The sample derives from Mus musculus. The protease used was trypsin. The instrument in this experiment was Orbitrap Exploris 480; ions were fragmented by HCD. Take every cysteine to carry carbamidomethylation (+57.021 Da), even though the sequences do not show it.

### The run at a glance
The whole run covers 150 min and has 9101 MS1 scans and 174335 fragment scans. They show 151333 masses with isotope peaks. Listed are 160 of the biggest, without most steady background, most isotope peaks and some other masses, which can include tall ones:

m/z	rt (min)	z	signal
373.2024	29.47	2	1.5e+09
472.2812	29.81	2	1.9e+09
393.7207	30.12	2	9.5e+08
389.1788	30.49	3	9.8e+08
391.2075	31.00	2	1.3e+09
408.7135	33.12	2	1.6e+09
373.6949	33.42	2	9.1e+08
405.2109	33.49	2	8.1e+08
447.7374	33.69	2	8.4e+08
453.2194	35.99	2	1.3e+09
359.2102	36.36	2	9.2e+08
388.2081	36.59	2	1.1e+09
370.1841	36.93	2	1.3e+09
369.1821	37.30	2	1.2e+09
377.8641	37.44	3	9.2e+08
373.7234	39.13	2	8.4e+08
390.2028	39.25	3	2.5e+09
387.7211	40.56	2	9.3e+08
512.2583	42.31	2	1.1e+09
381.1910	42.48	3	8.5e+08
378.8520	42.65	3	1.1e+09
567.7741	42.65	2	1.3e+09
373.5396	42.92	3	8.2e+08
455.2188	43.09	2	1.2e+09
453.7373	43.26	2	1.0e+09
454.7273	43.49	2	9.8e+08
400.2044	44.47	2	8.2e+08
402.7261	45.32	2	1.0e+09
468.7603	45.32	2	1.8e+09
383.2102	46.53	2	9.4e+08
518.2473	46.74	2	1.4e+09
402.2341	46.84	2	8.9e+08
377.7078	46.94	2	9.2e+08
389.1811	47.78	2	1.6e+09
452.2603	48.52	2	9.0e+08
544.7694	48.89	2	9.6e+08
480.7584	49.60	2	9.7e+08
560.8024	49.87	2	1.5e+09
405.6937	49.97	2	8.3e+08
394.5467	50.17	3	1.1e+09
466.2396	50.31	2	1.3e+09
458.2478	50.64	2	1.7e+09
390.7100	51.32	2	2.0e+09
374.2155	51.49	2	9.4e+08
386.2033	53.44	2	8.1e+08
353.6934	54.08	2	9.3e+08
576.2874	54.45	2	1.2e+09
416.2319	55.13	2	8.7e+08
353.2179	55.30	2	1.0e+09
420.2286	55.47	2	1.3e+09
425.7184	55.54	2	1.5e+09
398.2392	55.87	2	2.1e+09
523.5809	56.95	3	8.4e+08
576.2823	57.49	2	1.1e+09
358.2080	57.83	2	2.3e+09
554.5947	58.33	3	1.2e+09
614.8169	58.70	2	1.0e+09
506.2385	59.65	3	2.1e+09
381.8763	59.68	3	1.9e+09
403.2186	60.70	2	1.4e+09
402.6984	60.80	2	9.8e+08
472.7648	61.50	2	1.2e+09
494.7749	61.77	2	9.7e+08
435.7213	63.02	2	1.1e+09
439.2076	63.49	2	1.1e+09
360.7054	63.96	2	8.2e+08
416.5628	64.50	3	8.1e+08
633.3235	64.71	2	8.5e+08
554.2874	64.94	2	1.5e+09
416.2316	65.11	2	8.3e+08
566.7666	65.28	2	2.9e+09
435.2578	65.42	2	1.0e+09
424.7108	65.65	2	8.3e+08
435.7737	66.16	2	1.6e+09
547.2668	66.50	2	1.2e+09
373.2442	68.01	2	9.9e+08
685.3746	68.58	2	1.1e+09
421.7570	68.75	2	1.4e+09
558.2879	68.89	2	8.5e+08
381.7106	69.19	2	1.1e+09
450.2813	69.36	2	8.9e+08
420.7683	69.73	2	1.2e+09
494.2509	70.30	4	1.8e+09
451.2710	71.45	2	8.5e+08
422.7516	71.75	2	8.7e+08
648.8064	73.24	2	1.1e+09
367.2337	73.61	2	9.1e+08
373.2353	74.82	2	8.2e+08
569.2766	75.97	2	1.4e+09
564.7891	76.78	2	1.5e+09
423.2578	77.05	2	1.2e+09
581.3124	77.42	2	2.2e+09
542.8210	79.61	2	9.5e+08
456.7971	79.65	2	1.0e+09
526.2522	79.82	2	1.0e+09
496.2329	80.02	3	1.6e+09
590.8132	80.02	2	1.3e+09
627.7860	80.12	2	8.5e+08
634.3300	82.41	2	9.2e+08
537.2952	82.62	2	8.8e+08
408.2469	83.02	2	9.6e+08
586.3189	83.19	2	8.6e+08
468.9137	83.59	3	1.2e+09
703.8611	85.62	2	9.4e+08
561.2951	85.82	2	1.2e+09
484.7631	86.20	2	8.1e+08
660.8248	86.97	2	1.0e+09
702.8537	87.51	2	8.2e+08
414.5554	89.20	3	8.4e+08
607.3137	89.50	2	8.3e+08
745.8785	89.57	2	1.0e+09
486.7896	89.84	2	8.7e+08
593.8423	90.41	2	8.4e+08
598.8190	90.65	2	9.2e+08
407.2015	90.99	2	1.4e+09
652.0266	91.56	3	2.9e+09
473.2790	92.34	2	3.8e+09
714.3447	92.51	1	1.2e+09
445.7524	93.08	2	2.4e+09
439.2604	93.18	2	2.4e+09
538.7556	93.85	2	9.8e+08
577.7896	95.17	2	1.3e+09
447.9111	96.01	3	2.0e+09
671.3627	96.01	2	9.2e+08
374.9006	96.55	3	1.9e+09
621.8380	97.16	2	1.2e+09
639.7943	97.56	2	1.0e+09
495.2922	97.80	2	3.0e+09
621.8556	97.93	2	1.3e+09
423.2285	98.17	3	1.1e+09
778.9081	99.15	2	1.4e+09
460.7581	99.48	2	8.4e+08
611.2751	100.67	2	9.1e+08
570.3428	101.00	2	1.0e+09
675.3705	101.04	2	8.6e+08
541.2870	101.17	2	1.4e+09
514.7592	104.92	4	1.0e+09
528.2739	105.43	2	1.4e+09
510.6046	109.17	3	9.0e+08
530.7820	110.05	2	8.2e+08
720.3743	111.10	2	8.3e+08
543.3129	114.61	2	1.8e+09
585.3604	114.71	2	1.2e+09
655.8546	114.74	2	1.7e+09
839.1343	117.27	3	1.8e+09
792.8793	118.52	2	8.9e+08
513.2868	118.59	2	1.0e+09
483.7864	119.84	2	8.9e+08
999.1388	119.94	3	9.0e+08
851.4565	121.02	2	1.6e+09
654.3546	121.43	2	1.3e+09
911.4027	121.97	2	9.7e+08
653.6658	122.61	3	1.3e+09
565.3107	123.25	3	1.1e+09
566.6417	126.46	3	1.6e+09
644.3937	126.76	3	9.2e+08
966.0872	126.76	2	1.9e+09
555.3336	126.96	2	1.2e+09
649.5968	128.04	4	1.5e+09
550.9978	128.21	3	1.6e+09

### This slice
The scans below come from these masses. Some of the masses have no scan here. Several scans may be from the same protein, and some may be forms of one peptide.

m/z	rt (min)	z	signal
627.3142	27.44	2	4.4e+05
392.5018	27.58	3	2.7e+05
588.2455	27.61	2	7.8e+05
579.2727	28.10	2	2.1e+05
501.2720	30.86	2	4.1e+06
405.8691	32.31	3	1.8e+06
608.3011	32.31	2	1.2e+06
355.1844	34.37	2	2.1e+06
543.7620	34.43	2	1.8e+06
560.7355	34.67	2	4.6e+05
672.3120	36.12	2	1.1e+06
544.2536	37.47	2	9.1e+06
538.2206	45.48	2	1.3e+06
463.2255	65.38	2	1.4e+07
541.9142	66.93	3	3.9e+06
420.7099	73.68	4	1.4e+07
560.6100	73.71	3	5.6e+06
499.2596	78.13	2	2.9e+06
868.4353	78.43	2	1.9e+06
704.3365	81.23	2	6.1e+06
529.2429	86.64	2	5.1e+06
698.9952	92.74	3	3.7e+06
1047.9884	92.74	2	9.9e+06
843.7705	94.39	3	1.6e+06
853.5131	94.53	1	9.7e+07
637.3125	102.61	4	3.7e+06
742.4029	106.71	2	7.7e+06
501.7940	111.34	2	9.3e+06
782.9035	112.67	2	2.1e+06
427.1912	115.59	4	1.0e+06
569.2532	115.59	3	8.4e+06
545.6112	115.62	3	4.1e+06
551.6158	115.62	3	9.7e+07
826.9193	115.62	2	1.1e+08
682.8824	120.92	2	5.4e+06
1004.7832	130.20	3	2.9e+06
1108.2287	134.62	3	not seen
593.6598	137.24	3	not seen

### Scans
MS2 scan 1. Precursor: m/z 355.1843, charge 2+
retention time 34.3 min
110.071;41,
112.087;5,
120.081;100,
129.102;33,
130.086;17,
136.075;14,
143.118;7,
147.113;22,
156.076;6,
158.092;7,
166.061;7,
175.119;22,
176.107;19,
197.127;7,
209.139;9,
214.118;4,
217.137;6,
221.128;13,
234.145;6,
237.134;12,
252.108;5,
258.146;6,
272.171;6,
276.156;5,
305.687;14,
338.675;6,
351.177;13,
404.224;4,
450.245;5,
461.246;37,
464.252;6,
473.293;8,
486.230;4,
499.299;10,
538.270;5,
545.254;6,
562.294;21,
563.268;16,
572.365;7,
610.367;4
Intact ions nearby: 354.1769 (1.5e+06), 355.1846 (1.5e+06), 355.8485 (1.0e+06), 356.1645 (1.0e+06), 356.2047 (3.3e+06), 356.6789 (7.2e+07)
Fragment matches:
120.08  imm F
461.25  y5
175.12  y1
562.29  y6
221.13  a2
158.09  y1-NH3
112.09  imm R-NH3
404.22  y4
Hits:
  FTGATGR (confidence 99%)
Protein: Protein yippee-like 5 (Ypel5, P62700)

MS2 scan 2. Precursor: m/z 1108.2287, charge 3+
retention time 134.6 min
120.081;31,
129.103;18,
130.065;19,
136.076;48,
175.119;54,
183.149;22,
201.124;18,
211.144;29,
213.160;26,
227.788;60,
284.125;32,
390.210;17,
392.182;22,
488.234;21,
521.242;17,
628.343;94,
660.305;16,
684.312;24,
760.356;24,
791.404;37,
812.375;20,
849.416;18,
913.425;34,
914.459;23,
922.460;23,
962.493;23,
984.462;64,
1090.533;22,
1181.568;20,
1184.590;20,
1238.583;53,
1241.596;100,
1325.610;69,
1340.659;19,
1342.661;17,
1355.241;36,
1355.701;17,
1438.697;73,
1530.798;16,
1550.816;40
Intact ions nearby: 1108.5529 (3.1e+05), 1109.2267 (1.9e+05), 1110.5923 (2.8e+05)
Fragment matches:
1241.60  y11
984.46  y8
175.12  y1
136.08  imm Y
1550.82  y14
913.43  y7
284.13  int. PAD
213.16  b2
684.31  y5
812.38  y6
1184.59  y10
1340.66  y12
390.21  y3
521.24  y4
Hits:
  VLLSICSLLTDCNPADPLVGSIATQYMTNR (confidence 90%)
Protein: Ubiquitin-conjugating enzyme E2 E1 (Ube2e1, P52482) (or a close relative)

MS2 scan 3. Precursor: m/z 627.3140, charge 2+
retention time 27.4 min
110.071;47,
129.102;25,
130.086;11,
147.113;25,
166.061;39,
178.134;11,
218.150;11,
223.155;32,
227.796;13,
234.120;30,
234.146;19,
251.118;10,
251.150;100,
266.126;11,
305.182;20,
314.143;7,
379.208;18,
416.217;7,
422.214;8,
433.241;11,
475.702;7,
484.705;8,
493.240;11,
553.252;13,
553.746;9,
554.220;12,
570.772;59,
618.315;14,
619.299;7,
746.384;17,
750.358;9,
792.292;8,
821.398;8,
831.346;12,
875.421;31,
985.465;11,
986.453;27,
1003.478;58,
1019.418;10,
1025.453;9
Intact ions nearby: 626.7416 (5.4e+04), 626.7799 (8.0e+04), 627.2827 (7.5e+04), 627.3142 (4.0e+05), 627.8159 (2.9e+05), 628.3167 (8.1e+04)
Fragment matches:
251.15  b2
570.77  y10^2+
1003.48  y9
110.07  imm H
223.16  a2
875.42  y8
986.45  y9-NH3
147.11  y1
129.10  y1-H2O
305.18  y3
379.21  b3
746.38  y7
618.32  y6
493.24  y9-H2O^2+
218.15  y2
130.09  y1-NH3
433.24  y4
985.47  y9-H2O
266.13  int. HQ
750.36  b6
821.40  b7
314.14  int. QNA
416.22  y4-NH3
Hits:
  LHQEQNAQSAK (confidence 99%)
Protein: Kinesin-like protein KIF16B (Kif16b, B1AVY7)

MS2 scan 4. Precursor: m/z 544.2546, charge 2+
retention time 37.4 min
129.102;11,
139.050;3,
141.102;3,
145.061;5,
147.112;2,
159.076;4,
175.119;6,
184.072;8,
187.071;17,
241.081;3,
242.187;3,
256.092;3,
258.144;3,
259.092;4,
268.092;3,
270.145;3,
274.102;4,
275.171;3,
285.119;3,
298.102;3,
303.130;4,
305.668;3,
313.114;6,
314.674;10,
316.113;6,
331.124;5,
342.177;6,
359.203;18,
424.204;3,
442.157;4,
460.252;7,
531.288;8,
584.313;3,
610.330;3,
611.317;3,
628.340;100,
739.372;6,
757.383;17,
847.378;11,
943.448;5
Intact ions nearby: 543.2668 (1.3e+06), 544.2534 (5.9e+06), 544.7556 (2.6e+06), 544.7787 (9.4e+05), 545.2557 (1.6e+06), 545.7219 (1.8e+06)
Fragment matches:
628.34  y6
359.20  y3
187.07  int. GE
757.38  y7
314.67  y6^2+
184.07  b3-H2O
531.29  y5
460.25  y4
313.11  b4-H2O
175.12  y1
316.11  int. GEE
342.18  y3-NH3
739.37  y7-H2O
145.06  b2
943.45  y9
331.12  b4
159.08  int. GE-CO
442.16  b5-H2O
259.09  int. EE
274.10  int. SGE
303.13  a4
610.33  y6-H2O
611.32  y6-NH3
305.67  y6-H2O^2+
256.09  int. SGE-H2O
298.10  int. GEE-H2O
241.08  int. EE-H2O
270.15  int. PAT
Hits:
  GSGEEPATPSR (confidence 99%)
Protein: Ran GTPase-activating protein 1 (Rangap1, P46061)

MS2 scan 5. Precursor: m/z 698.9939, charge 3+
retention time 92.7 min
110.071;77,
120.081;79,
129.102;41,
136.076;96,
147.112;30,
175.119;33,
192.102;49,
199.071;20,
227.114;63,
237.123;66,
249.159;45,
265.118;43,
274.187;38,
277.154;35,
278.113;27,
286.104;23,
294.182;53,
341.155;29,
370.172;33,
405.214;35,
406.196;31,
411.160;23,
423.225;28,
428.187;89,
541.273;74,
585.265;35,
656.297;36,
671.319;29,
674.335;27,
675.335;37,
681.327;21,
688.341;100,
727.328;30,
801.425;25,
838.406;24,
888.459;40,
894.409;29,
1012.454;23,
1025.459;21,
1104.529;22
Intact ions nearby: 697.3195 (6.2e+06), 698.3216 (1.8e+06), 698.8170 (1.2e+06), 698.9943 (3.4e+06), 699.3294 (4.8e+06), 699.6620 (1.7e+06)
Fragment matches:
688.34  y6
136.08  imm Y
428.19  y4
120.08  imm F
110.07  imm H
541.27  y5
237.12  a2
227.11  y2
265.12  b2
888.46  y8
370.17  int. PSGQ
341.16  y3
671.32  y6-NH3
801.43  y7
411.16  y4-NH3
1104.53  y10
Hits:
  YTPSGQSGAAASESLFISNHA (confidence 90%)
Protein: Fructose-bisphosphate aldolase A (Aldoa, P05064)

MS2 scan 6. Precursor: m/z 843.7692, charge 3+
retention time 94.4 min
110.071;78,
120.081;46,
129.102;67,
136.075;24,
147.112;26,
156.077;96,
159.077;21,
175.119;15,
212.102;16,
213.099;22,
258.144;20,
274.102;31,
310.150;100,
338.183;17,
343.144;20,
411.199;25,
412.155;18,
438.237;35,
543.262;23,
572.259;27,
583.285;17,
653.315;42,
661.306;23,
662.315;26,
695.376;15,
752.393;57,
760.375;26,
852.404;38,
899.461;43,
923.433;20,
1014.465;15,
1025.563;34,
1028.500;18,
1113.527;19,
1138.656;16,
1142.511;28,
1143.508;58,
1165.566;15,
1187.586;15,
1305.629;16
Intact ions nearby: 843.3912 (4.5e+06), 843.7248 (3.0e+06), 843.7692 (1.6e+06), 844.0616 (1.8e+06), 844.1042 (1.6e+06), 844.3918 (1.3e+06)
Fragment matches:
310.15  y3
156.08  y1
110.07  imm H
653.32  b12-H2O^2+
852.40  y8
760.38  b7
662.32  b12^2+
411.20  y4
136.08  imm Y
661.31  b6
543.26  int. PNMVT
213.10  y2
159.08  int. GT
343.14  int. PNM
923.43  b8
583.29  b10^2+
1305.63  b12-H2O
212.10  int. PN
1165.57  b10
Hits:
  ALSDHHVYLEGTLLKPNMVTPGH (confidence 90%)
Protein: Fructose-bisphosphate aldolase A (Aldoa, P05064) (or a close relative)

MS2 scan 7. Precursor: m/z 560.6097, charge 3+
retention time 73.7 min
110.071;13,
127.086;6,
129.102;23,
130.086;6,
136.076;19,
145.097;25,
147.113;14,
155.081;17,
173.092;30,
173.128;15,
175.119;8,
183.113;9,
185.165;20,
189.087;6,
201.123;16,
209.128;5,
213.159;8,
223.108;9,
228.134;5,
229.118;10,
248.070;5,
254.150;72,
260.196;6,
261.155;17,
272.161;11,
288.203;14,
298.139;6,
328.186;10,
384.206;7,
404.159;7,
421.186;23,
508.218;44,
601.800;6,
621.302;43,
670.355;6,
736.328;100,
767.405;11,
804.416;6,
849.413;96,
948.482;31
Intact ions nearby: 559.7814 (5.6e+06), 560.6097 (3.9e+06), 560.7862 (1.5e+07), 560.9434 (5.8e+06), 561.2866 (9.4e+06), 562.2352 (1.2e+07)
Fragment matches:
129.10  y1-H2O
136.08  imm Y
147.11  y1
110.07  imm H
130.09  y1-NH3
601.80  y10^2+
298.14  b3-NH3
260.20  y2
228.13  b2
Hits:
  INSYGYGDHYIHIK (confidence 90%)
Protein: DnaJ homolog subfamily A member 3, mitochondrial (Dnaja3, Q99M87)
Looks chimeric with: ATVLDLSCNK/2 at m/z 560.79, with b2 173.09, y2 261.16, b3 272.16, y3 421.19, y4 508.22, y5 621.30, y6 736.33, y7 849.41, y8 948.48

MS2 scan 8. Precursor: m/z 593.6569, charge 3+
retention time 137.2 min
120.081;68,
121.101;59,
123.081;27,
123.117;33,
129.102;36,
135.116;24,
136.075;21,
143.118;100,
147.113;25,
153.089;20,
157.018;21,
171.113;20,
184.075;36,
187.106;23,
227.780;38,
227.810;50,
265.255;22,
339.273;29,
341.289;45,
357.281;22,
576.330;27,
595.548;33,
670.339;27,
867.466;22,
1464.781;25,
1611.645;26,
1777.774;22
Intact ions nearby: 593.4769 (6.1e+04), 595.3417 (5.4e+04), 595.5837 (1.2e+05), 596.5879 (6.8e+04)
Fragment matches: no assignments
Hits: no reliable match

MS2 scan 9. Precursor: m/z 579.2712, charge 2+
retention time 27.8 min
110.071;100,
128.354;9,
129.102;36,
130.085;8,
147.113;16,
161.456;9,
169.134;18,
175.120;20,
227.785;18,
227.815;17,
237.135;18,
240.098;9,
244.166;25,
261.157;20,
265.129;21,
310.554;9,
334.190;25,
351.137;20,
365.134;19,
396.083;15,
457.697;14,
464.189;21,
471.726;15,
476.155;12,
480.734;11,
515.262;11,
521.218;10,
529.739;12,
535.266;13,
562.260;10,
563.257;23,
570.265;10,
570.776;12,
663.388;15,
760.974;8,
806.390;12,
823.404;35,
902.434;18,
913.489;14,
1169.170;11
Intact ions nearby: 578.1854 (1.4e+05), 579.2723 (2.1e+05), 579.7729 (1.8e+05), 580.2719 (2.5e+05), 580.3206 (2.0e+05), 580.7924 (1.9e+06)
Fragment matches: no assignments
Hits: unassigned

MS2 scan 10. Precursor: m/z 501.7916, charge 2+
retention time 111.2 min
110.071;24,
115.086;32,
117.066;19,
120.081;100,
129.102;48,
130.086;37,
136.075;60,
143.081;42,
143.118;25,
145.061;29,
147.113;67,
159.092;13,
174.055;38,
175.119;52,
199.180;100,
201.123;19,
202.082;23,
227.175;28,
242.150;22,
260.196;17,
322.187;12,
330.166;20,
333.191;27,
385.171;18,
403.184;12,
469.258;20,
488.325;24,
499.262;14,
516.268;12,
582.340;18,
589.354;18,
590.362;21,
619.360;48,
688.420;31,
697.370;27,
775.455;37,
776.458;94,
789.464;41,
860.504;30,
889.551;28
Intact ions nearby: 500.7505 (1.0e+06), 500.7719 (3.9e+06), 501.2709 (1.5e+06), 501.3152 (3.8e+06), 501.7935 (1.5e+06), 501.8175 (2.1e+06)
Fragment matches:
175.12  y1
619.36  y5
143.08  b2
789.46  y7
115.09  a2
860.50  y8
697.37  b8-H2O
242.15  int. AGL
Hits:
  AAAGLMSLLR (confidence 99%)
Protein: a variant or close relative of Cell division cycle protein 27 homolog (Cdc27, A2A6Q5)

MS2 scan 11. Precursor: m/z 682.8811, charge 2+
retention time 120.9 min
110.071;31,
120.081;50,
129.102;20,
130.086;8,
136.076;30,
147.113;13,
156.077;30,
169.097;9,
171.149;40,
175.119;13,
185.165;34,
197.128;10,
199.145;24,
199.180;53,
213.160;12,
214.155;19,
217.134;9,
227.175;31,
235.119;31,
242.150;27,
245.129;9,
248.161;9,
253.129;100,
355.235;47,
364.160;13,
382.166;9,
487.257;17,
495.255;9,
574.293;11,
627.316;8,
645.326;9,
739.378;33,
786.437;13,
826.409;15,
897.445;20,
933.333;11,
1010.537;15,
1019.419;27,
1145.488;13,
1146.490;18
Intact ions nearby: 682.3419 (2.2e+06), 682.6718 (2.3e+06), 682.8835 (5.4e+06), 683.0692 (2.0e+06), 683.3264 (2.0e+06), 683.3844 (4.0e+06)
Fragment matches:
253.13  y2
199.18  a2
120.08  imm F
355.24  b3
739.38  y6
110.07  imm H
227.18  b2
235.12  y2-H2O
156.08  y1
242.15  int. LQ
897.45  y8
214.16  int. LQ-CO
487.26  int. PFLE
1010.54  y9
826.41  y7
364.16  y3-H2O
495.26  y4
245.13  int. PF
217.13  int. PF-CO
Hits:
  LLQIASPFLEPH (confidence 99%)
Protein: Nuclear pore complex protein Nup155 (Nup155, Q99P88)

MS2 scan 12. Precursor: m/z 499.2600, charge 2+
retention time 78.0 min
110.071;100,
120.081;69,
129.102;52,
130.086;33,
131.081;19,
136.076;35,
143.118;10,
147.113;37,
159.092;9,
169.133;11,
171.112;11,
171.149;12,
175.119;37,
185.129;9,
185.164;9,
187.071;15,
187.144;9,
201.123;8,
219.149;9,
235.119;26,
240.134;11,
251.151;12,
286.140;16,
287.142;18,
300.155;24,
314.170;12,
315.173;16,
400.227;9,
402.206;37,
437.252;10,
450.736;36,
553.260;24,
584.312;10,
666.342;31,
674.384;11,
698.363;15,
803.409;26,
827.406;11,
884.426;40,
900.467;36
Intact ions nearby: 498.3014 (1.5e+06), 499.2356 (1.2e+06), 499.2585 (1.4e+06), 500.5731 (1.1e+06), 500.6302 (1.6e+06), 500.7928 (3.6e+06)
Fragment matches:
120.08  imm F
884.43  y7
175.12  y1
136.08  imm Y
300.16  b3
698.36  y5
171.11  b2
827.41  y6
437.25  y3
584.31  y4
143.12  a2
Hits:
  LGENFYVR (confidence 99%)
Protein: tRNA N(3)-cytidine methyltransferase METTL6 (Mettl6, Q8BVH9)

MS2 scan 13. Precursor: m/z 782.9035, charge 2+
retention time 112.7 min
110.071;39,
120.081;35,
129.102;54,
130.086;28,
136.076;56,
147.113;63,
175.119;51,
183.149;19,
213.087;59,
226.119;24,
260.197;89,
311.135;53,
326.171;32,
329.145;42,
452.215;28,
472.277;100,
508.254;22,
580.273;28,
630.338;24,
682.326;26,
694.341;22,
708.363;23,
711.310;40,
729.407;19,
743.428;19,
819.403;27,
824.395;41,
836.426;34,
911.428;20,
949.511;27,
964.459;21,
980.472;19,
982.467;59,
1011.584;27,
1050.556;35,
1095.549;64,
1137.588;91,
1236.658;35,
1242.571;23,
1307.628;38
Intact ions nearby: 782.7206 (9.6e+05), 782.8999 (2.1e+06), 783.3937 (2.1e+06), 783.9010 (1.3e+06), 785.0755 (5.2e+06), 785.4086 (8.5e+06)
Fragment matches:
1137.59  y10
311.14  b3-H2O
175.12  y1
329.15  b3
120.08  imm F
1050.56  y9
1236.66  y11
836.43  y7
949.51  y8
819.40  y7-NH3
708.36  y6
508.25  y4
Hits:
  EAQVSTLQSLFGER (confidence 99%)
Protein: Origin recognition complex subunit 5 (Orc5, Q9WUV0)

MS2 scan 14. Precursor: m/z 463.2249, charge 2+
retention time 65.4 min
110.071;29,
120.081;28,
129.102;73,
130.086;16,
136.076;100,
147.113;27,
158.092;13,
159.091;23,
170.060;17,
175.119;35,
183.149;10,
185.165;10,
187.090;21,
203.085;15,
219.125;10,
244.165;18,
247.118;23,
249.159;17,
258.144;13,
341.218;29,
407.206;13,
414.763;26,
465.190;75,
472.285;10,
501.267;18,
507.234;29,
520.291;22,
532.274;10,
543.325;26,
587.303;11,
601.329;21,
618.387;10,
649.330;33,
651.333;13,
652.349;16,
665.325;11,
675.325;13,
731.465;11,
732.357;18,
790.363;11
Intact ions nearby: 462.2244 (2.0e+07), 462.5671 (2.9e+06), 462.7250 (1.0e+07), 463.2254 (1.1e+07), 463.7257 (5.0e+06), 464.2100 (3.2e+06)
Fragment matches: no assignments
Hits: no peptide assigned

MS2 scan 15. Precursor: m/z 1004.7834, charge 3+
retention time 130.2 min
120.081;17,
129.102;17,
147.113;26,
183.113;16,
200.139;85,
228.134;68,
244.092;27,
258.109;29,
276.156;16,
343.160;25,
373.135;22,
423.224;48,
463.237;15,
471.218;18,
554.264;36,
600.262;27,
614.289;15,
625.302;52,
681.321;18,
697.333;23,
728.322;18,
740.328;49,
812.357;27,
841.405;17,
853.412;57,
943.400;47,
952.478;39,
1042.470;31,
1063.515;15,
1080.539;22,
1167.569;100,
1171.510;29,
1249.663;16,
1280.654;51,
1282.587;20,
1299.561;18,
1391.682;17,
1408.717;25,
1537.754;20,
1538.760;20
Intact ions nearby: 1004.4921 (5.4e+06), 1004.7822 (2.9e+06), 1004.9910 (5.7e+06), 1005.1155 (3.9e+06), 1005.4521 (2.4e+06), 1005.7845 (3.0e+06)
Fragment matches:
200.14  y2-H2O
943.40  y8
1042.47  y9
1171.51  y10
812.36  y7
147.11  y1
697.33  y6
373.14  int. GEEG
1299.56  y11
681.32  b7-NH3
129.10  y1-H2O
120.08  imm F
463.24  y4
Hits:
  LDLNGNALGEEGCEQLQEVMDSFNMAK (confidence 90%)
Protein: Ran GTPase-activating protein 1 (Rangap1, P46061)
Looks chimeric with: NLDQEQLSQVLDAMFEK/2 at m/z 1004.49, with b2 228.13, y2 276.16, b3 343.16, y3 423.22, b4 471.22, y4 554.26, b5 600.26, y5 625.30, b6 728.32, y6 740.33, b7 841.41, y7 853.41, y8 952.48, y9 1080.54, y10 1167.57, y11 1280.65, y12 1408.72, y13 1537.75

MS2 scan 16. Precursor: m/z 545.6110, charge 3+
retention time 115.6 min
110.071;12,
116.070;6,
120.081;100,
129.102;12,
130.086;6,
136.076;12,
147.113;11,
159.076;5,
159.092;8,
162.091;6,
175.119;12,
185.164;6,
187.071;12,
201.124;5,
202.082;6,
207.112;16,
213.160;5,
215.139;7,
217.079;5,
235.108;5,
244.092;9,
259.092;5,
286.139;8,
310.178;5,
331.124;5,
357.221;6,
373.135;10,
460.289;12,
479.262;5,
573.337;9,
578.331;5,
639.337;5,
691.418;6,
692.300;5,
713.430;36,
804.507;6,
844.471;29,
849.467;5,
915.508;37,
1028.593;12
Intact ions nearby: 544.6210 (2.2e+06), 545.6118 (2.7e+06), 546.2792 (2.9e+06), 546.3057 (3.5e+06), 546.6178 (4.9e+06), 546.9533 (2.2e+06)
Fragment matches:
120.08  imm F
915.51  y9
713.43  y7
844.47  y8
207.11  a2
175.12  y1
1028.59  y10
460.29  y4
373.14  int. NEE
244.09  int. NE
202.08  int. SN
357.22  y7^2+
259.09  int. EE
331.12  int. SNE
201.12  int. VT
235.11  b2
Hits:
  FSNEEIAMAT[-18.0106]VTALR (confidence 85%)
  another sequence or form (confidence 15%)
Protein: Fructose-bisphosphate aldolase A (Aldoa, P05064)

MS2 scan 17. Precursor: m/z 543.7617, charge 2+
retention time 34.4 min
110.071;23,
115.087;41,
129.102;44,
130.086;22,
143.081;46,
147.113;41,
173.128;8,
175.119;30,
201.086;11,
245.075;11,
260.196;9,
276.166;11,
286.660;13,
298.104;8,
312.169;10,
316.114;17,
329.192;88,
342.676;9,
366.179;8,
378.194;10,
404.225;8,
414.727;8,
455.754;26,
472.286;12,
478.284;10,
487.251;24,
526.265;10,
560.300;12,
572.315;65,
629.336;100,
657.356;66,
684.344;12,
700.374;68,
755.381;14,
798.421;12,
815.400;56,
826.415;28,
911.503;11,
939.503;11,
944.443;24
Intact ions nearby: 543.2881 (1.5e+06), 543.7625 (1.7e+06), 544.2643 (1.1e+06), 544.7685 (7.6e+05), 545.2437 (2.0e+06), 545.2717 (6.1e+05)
Fragment matches:
629.34  y6
700.37  y7
572.32  y5
815.40  y8
143.08  b2
115.09  a2
175.12  y1
944.44  y9
316.11  int. AED
286.66  y5^2+
276.17  y2
245.08  int. ED
201.09  int. AE
298.10  int. AED-H2O
404.23  y3
Hits:
  AAEDAGPAQTR (confidence 99%)
Protein: RRM domain-containing protein (Hnrnpll, Q3UXJ3)

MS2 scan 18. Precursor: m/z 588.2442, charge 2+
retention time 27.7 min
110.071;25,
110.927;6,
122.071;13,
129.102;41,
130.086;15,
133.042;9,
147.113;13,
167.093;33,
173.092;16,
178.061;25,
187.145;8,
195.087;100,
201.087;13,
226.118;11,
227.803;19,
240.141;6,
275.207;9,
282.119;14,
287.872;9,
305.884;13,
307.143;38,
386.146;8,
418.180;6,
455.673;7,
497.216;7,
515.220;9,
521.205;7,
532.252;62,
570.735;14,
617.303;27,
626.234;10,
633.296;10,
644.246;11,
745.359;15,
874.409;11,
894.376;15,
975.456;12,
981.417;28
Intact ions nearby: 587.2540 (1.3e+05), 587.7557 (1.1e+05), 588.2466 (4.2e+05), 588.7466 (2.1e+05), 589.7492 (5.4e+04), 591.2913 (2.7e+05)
Fragment matches:
195.09  b2
532.25  y4
129.10  y1-H2O
307.14  y2
167.09  a2
981.42  y8
110.07  imm H
894.38  y7
130.09  y1-NH3
282.12  b3
147.11  y1
226.12  int. PQ
644.25  b6
626.23  b6-H2O
633.30  y5
133.04  imm C(cam)
515.22  y4-NH3
386.15  int. PQC
418.18  y3-NH3
Hits:
  GHSCTTPQCK (confidence 90%)
Protein: Cell division cycle protein 27 homolog (Cdc27, A2A6Q5)

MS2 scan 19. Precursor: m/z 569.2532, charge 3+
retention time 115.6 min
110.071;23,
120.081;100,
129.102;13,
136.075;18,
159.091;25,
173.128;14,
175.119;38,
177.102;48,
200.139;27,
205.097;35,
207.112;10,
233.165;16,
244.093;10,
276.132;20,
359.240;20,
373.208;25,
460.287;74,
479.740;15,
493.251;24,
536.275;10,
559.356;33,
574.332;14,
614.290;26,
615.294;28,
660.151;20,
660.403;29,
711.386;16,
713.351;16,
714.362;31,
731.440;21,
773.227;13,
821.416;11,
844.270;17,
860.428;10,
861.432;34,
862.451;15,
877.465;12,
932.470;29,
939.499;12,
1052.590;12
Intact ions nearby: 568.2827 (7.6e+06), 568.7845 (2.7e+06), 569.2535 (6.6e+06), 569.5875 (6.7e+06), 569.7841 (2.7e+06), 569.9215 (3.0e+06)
Fragment matches:
120.08  imm F
460.29  y4
175.12  y1
559.36  y5
660.40  y6
373.21  int. ATVT
731.44  y7
359.24  y3
660.15  b5
844.27  b7
773.23  b6
207.11  a2
Hits:
  FSNEEIAMATVTALR with an iron(III) ion in place of three protons (+52.911 Da) (unlocalised) (confidence 90%)
Protein: Fructose-bisphosphate aldolase A (Aldoa, P05064)

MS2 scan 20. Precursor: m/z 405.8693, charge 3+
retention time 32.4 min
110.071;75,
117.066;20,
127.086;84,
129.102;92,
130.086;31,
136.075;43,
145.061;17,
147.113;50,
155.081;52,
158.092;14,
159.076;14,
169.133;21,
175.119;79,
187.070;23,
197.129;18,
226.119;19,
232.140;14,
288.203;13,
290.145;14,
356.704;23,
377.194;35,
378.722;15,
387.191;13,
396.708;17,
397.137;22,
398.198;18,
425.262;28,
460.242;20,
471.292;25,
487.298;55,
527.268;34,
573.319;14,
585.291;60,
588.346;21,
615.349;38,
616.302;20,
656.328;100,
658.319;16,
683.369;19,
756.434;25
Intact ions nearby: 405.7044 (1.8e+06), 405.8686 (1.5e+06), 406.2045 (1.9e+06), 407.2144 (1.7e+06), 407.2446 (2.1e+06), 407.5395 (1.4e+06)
Against scan 4, this peptide measures about 128.09 Da heavier. The peaks in common include that scan's b2. Moved by the same mass, divided by the ion's charge: scan 4's y3 to 487.30 (y4 here), y4 to 588.35 (y5 here), y6 to 756.43 (y7 here), y6^2+ to 378.72 (y7^2+ here).
Fragment matches:
129.10  y1-H2O
487.30  y4
147.11  y1
527.27  y10-H2O^2+
130.09  y1-NH3
756.43  y7
588.35  y5
117.07  a2
145.06  b2
378.72  y7^2+
Hits:
  GSGEEPATPSRK (confidence 90%)
Protein: Ran GTPase-activating protein 1 (Rangap1, P46061)

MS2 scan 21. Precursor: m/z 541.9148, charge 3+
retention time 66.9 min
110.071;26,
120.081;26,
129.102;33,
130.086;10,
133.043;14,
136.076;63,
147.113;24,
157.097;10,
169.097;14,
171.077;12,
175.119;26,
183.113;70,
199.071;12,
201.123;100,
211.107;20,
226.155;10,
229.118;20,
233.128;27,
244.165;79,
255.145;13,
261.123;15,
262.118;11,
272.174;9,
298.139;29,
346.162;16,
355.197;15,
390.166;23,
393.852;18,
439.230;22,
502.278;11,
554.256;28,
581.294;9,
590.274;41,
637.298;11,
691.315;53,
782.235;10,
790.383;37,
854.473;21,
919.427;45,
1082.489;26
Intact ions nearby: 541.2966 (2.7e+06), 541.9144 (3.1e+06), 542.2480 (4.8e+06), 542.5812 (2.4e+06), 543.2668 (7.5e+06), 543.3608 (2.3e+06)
Fragment matches:
201.12  a2
136.08  imm Y
691.32  y5
919.43  y7
590.27  y9^2+
790.38  y6
554.26  y4
233.13  int. PY-CO
175.12  y1
1082.49  y8
110.07  imm H
390.17  int. PYE
439.23  y3
211.11  b2-H2O
229.12  b2
346.16  y5^2+
261.12  int. PY
Hits:
  EVESPYEVHDYTR (confidence 99%)
Protein: GRB10-interacting GYF protein 2 (Gigyf2, Q6Y7W8)

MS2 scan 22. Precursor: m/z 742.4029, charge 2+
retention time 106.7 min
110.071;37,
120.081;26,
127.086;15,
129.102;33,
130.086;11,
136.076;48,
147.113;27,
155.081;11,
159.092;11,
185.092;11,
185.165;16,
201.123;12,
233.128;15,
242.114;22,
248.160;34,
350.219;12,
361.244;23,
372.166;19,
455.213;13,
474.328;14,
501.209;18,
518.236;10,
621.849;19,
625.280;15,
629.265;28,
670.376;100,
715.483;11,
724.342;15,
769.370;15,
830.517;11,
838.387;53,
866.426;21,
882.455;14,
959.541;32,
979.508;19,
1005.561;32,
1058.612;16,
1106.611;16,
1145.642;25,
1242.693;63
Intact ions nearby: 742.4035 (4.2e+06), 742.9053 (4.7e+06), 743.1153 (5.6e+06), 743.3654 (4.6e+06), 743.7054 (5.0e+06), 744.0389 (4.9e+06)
Fragment matches:
670.38  y12^2+
1242.69  y11
248.16  y2
129.10  y1-H2O
959.54  y8
147.11  y1
1145.64  y10
361.24  y3
242.11  b3
621.85  y11^2+
1058.61  y9
625.28  int. PPSVED
127.09  int. GP-CO
474.33  y4
130.09  y1-NH3
155.08  int. GP
185.09  int. PS
Hits:
  SGPPSVEDLQILTK (confidence 99%)
Protein: Fasciculation and elongation protein zeta-2 (Fez2, Q6TYB5)

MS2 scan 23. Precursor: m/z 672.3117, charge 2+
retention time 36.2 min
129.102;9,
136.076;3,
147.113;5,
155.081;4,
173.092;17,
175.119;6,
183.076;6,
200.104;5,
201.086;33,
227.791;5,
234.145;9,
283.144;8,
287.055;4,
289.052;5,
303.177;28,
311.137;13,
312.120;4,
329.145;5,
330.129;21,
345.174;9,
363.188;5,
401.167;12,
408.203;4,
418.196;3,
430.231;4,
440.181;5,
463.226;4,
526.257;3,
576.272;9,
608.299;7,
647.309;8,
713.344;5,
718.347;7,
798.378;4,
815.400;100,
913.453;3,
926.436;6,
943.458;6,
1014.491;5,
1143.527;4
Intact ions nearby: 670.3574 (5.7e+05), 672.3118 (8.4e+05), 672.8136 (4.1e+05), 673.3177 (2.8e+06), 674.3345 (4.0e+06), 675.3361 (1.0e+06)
Fragment matches:
815.40  y8
201.09  b2
303.18  y2
330.13  b3
173.09  a2
311.14  int. EAQ-H2O
401.17  b4
576.27  y5
647.31  y6
718.35  y7
175.12  y1
183.08  b2-H2O
943.46  y9
200.10  int. AQ
329.15  int. EAQ
1014.49  y10
312.12  b3-H2O
1143.53  y11
408.20  y8^2+
463.23  y9-H2O^2+
798.38  y8-NH3
Hits:
  AEEAQPAAGTDQR (confidence 99%)
Protein: RRM domain-containing protein (Hnrnpll, Q3UXJ3)

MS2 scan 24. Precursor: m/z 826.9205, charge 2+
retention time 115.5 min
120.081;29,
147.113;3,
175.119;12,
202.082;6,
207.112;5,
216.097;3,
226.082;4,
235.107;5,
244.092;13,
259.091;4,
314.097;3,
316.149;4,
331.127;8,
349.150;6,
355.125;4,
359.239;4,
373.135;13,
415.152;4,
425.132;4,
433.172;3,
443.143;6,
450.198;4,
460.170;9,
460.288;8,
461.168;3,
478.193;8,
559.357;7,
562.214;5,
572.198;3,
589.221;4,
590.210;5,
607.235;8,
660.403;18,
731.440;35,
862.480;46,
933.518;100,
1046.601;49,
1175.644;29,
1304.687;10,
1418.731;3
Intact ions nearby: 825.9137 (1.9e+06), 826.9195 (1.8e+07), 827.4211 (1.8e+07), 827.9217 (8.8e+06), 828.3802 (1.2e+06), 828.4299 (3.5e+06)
Against scan 16, the neutral mass is about 18.02 Da heavier. Recurring here: that scan's b2, y1 and y4. Shifted by that mass: scan 16's y7 to 731.44, y8 to 862.48, y9 to 933.52, y10 to 1046.60.
Fragment matches:
933.52  y9
1046.60  y10
862.48  y8
731.44  y7
1175.64  y11
120.08  imm F
660.40  y6
244.09  int. NE
373.14  int. NEE
175.12  y1
1304.69  y12
460.17  int. SNEE
478.19  b4
460.29  y4
607.24  b5
559.36  y5
349.15  b3
202.08  int. SN
207.11  a2
590.21  b5-NH3
235.11  b2
226.08  int. NE-H2O
355.13  int. NEE-H2O
359.24  y3
259.09  int. EE
450.20  a4
589.22  b5-H2O
1418.73  y13
216.10  int. NE-CO
461.17  b4-NH3
Hits:
  FSNEEIAMATVTALR (confidence 99%)
Protein: Fructose-bisphosphate aldolase A (Aldoa, P05064)

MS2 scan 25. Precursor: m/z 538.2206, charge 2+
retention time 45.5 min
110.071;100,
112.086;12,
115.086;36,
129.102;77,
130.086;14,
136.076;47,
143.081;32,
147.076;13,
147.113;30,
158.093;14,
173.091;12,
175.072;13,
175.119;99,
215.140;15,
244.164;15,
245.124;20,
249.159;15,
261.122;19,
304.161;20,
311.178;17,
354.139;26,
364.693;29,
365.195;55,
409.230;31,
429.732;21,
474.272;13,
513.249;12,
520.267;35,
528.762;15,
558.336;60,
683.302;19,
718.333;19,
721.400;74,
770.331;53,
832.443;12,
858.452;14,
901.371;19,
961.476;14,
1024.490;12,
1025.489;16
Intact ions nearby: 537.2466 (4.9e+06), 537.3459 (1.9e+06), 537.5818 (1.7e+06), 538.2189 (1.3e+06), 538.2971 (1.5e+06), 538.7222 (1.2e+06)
Fragment matches:
175.12  y1
770.33  y6
136.08  imm Y
304.16  y2
683.30  y5
901.37  y7
158.09  y1-NH3
147.08  a2
175.07  b2
112.09  imm R-NH3
Hits:
  SSMSSYEER (confidence 99%)
Protein: Fasciculation and elongation protein zeta-2 (Fez2, Q6TYB5)

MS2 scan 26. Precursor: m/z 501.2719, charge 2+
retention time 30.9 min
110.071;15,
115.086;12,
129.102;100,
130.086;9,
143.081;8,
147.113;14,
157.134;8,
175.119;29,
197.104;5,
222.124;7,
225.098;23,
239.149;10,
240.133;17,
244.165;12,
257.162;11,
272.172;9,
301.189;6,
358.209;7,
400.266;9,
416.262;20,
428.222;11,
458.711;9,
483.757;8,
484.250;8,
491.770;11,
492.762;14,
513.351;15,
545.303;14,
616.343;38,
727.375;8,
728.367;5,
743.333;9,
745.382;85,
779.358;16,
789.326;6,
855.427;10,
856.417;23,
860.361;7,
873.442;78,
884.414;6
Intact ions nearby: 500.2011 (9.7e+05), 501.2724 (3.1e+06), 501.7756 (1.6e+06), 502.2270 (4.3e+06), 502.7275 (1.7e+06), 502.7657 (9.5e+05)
Fragment matches:
745.38  y7
873.44  y8
616.34  y6
175.12  y1
856.42  y8-NH3
416.26  y4
240.13  b2-NH3
492.76  precursor-NH3^2+
545.30  y5
115.09  int. AA-CO
428.22  y8-H2O^2+
257.16  b2
855.43  y8-H2O
239.15  b2-H2O
143.08  int. AA
727.38  y7-H2O
358.21  a3
Hits:
  KQEAEAAVR (confidence 99%)
Protein: DnaJ homolog subfamily C member 11 (Dnajc11, Q5U458)

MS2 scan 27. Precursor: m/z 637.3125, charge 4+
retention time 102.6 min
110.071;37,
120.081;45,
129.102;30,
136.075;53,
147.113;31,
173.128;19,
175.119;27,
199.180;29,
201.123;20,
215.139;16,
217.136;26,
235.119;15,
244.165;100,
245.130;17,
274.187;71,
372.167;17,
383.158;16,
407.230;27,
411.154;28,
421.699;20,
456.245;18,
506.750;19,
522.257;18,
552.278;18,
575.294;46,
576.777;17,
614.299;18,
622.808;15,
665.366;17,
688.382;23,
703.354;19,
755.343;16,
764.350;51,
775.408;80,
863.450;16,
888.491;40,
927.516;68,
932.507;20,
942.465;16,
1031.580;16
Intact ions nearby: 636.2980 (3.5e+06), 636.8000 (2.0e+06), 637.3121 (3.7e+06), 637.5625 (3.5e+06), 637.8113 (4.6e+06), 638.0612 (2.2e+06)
Fragment matches:
775.41  y6
274.19  y2
764.35  b15^2+
575.29  y4
888.49  y7
110.07  imm H
175.12  y1
217.14  int. ML-CO
688.38  y5
201.12  int. LS
421.70  b7^2+
506.75  b9^2+
173.13  int. LS-CO
614.30  b12^2+
245.13  int. ML
372.17  b6^2+
576.78  b11-H2O^2+
755.34  b15-H2O^2+
235.12  b2
Hits:
  HPDQQHVVATGGQDGMLSIWDVR (confidence 99%)
Protein: Nucleoporin Nup43 (Nup43, P59235)

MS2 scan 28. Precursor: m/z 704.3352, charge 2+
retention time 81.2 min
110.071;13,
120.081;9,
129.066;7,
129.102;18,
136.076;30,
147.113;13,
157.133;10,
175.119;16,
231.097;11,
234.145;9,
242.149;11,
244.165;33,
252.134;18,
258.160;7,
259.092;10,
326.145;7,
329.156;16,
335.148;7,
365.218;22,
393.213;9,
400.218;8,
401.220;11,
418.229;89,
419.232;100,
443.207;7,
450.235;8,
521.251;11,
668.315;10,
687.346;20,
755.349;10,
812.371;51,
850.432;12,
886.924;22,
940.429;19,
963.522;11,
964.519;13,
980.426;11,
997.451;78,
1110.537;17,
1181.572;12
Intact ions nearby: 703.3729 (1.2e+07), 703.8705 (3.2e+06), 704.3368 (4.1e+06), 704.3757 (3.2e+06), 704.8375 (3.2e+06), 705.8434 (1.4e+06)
Fragment matches:
997.45  y9
812.37  y7
940.43  y8
1110.54  y10
175.12  y1
1181.57  y11
521.25  y4
980.43  y9-NH3
242.15  int. ALG
755.35  y6
668.32  y5
393.21  b4-H2O
120.08  imm F
450.24  b5-H2O
335.15  y2
Hits:
  EPALGQGSFSVCR (confidence 99%)
Protein: Ribosomal protein S6 kinase alpha-4 (Rps6ka4, Q9Z2B9)

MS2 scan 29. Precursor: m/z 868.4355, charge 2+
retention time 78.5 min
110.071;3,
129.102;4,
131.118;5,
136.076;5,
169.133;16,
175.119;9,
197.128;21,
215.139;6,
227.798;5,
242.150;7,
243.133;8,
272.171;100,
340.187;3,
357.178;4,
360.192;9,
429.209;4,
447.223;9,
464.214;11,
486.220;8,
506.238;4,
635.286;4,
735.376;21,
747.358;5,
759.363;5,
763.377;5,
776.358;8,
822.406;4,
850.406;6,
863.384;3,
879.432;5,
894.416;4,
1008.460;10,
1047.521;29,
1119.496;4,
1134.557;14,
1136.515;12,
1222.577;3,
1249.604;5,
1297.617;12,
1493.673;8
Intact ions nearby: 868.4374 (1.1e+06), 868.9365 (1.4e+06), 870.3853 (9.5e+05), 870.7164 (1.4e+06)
Fragment matches:
272.17  y2
1047.52  y11
197.13  int. PV
735.38  y7
169.13  int. PV-CO
1134.56  y12
1297.62  y13
464.21  int. PPPGD
447.22  int. PVYS
360.19  int. PVY
175.12  y1
243.13  b2
215.14  a2
136.08  imm Y
879.43  y9
822.41  y8
340.19  b3
Hits:
  LEPVYSPAGSPPPGDPR (confidence 99%)
Protein: Ribosomal protein S6 kinase alpha-4 (Rps6ka4, Q9Z2B9)
Looks chimeric with: LQDEIQNMKEEMAR/2 at m/z 867.91, with b2 242.15, b3 357.18, b4 486.22, y4 506.24, y6 763.38, y7 894.42, y8 1008.46, y9 1136.52, y10 1249.60, y12 1493.67

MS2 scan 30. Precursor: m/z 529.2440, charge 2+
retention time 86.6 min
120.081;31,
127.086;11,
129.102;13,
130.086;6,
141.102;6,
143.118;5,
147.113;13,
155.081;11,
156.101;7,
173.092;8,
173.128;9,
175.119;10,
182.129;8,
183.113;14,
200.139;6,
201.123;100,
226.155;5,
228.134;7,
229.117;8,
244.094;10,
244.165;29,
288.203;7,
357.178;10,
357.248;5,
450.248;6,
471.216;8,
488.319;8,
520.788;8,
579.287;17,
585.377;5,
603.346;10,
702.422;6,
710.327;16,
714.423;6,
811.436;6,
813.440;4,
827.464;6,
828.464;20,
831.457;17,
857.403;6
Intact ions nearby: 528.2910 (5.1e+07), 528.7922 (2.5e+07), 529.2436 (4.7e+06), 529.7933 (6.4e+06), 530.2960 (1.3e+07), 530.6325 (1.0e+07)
Fragment matches:
120.08  imm F
579.29  y4
710.33  y5
175.12  y1
173.09  a2
857.40  y6
450.25  y3
Hits:
  EAFMEQFR (confidence 99%)
Protein: Tubulin gamma-1 chain (Tubg1, P83887)
Looks chimeric with: QVEVDLLSR/2 at m/z 529.79, with b2 228.13, b3 357.18, y4 488.32, y5 603.35, y7 831.46

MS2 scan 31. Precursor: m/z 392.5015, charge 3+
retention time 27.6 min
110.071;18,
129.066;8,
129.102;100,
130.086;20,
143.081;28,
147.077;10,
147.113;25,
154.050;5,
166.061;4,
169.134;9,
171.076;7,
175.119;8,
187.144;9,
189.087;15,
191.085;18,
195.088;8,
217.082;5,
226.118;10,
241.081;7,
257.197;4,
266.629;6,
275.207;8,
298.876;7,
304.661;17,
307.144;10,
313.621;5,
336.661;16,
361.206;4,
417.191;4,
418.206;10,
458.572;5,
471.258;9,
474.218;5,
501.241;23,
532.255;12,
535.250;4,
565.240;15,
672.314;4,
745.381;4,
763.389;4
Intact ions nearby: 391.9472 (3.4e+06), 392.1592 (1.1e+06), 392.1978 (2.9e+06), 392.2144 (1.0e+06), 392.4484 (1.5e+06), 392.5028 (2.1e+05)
The same neutral mass as scan 18, in a different charge state and at about the same time. Recurring here: scan 18's b2, y1, y2 and y4.
Fragment matches:
129.10  y1-H2O
147.11  y1
130.09  y1-NH3
110.07  imm H
532.26  y4
307.14  y2
195.09  b2
266.63  y4^2+
313.62  b6-H2O^2+
417.19  y3-H2O
Hits:
  GHSCTTPQCK (confidence 90%)
Protein: Cell division cycle protein 27 homolog (Cdc27, A2A6Q5)

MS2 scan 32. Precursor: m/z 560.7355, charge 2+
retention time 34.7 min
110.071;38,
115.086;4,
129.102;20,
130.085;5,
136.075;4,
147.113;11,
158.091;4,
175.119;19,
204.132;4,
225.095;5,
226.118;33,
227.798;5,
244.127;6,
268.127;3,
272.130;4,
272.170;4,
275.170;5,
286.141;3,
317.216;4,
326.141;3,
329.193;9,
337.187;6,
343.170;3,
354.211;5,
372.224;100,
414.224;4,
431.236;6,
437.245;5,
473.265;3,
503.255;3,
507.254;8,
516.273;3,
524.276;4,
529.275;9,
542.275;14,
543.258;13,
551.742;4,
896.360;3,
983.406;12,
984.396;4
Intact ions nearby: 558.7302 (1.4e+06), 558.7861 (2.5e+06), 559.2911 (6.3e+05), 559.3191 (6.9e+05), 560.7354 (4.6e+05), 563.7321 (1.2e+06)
Fragment matches: no assignments
Hits: not identified

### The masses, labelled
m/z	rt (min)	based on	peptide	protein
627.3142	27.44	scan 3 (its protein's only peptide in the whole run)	LHQEQNAQSAK	Kif16b (rests on one peptide)
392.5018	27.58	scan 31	GHSCTTPQCK	Cdc27
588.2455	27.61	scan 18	GHSCTTPQCK	Cdc27
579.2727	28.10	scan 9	not assigned	-
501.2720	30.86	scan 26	KQEAEAAVR	Dnajc11
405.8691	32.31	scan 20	GSGEEPATPSRK	Rangap1
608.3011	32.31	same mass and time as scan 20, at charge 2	GSGEEPATPSRK	Rangap1
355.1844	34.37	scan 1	FTGATGR	Ypel5
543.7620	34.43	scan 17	AAEDAGPAQTR	Hnrnpll
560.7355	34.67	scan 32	not assigned	-
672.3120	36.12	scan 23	AEEAQPAAGTDQR	Hnrnpll
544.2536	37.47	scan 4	GSGEEPATPSR	Rangap1
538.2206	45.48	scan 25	SSMSSYEER	Fez2
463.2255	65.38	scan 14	not assigned	-
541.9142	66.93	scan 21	EVESPYEVHDYTR	Gigyf2
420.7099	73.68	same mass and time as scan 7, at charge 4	INSYGYGDHYIHIK	Dnaja3
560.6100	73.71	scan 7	INSYGYGDHYIHIK	Dnaja3
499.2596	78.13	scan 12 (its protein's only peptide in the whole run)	LGENFYVR	Mettl6 (rests on one peptide)
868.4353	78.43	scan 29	LEPVYSPAGSPPPGDPR	Rps6ka4
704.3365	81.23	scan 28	EPALGQGSFSVCR	Rps6ka4
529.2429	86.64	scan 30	EAFMEQFR	Tubg1
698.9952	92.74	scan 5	YTPSGQSGAAASESLFISNHA	Aldoa
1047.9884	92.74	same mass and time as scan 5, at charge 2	YTPSGQSGAAASESLFISNHA	Aldoa
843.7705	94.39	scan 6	ALSDHHVYLEGTLLKPNMVTPGH	Aldoa (or a close relative)
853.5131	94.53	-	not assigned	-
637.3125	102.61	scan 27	HPDQQHVVATGGQDGMLSIWDVR	Nup43
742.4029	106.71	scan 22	SGPPSVEDLQILTK	Fez2
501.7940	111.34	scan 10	AAAGLMSLLR	a variant or close relative of Cdc27
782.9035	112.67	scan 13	EAQVSTLQSLFGER	Orc5
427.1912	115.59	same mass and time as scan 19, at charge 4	FSNEEIAMATVTALR plus an iron(III) ion in place of three protons (+52.911 Da), site not determined	Aldoa
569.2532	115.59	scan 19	FSNEEIAMATVTALR with an iron(III) ion in place of three protons (+52.911 Da) (unlocalised)	Aldoa
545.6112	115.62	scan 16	FSNEEIAMAT[-18.0106]VTALR	Aldoa
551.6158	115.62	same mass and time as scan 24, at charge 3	FSNEEIAMATVTALR	Aldoa
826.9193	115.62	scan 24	FSNEEIAMATVTALR	Aldoa
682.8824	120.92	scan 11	LLQIASPFLEPH	Nup155
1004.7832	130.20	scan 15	LDLNGNALGEEGCEQLQEVMDSFNMAK	Rangap1
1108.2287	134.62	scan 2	VLLSICSLLTDCNPADPLVGSIATQYMTNR	Ube2e1 (or a close relative)
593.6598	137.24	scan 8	not assigned	-

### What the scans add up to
- Scans 4, 15 and 20: 3 peptides of Ran GTPase-activating protein 1 (Rangap1, P46061). These scans cover residues 326-352 and 404-415 of its 589 residues.
- Scans 5, 6, 16, 19 and 24: 3 peptides of Fructose-bisphosphate aldolase A (Aldoa, P05064). These scans cover residues 216-238, 244-258 and 343-363 of its 364 residues. 1 of the peptides could also come from a close relative.
- Scans 10, 18 and 31: 2 peptides of Cell division cycle protein 27 homolog (Cdc27, A2A6Q5) or of its close relatives.
- Scans 17 and 23: 2 peptides of RRM domain-containing protein (Hnrnpll, Q3UXJ3). These scans cover residues 55-78 of its 244 residues.
- Scans 22 and 25: 2 peptides of Fasciculation and elongation protein zeta-2 (Fez2, Q6TYB5). These scans cover residues 199-207 and 308-321 of its 348 residues.
- Scans 28 and 29: 2 peptides of Ribosomal protein S6 kinase alpha-4 (Rps6ka4, Q9Z2B9). These scans cover residues 338-354 and 414-426 of its 773 residues.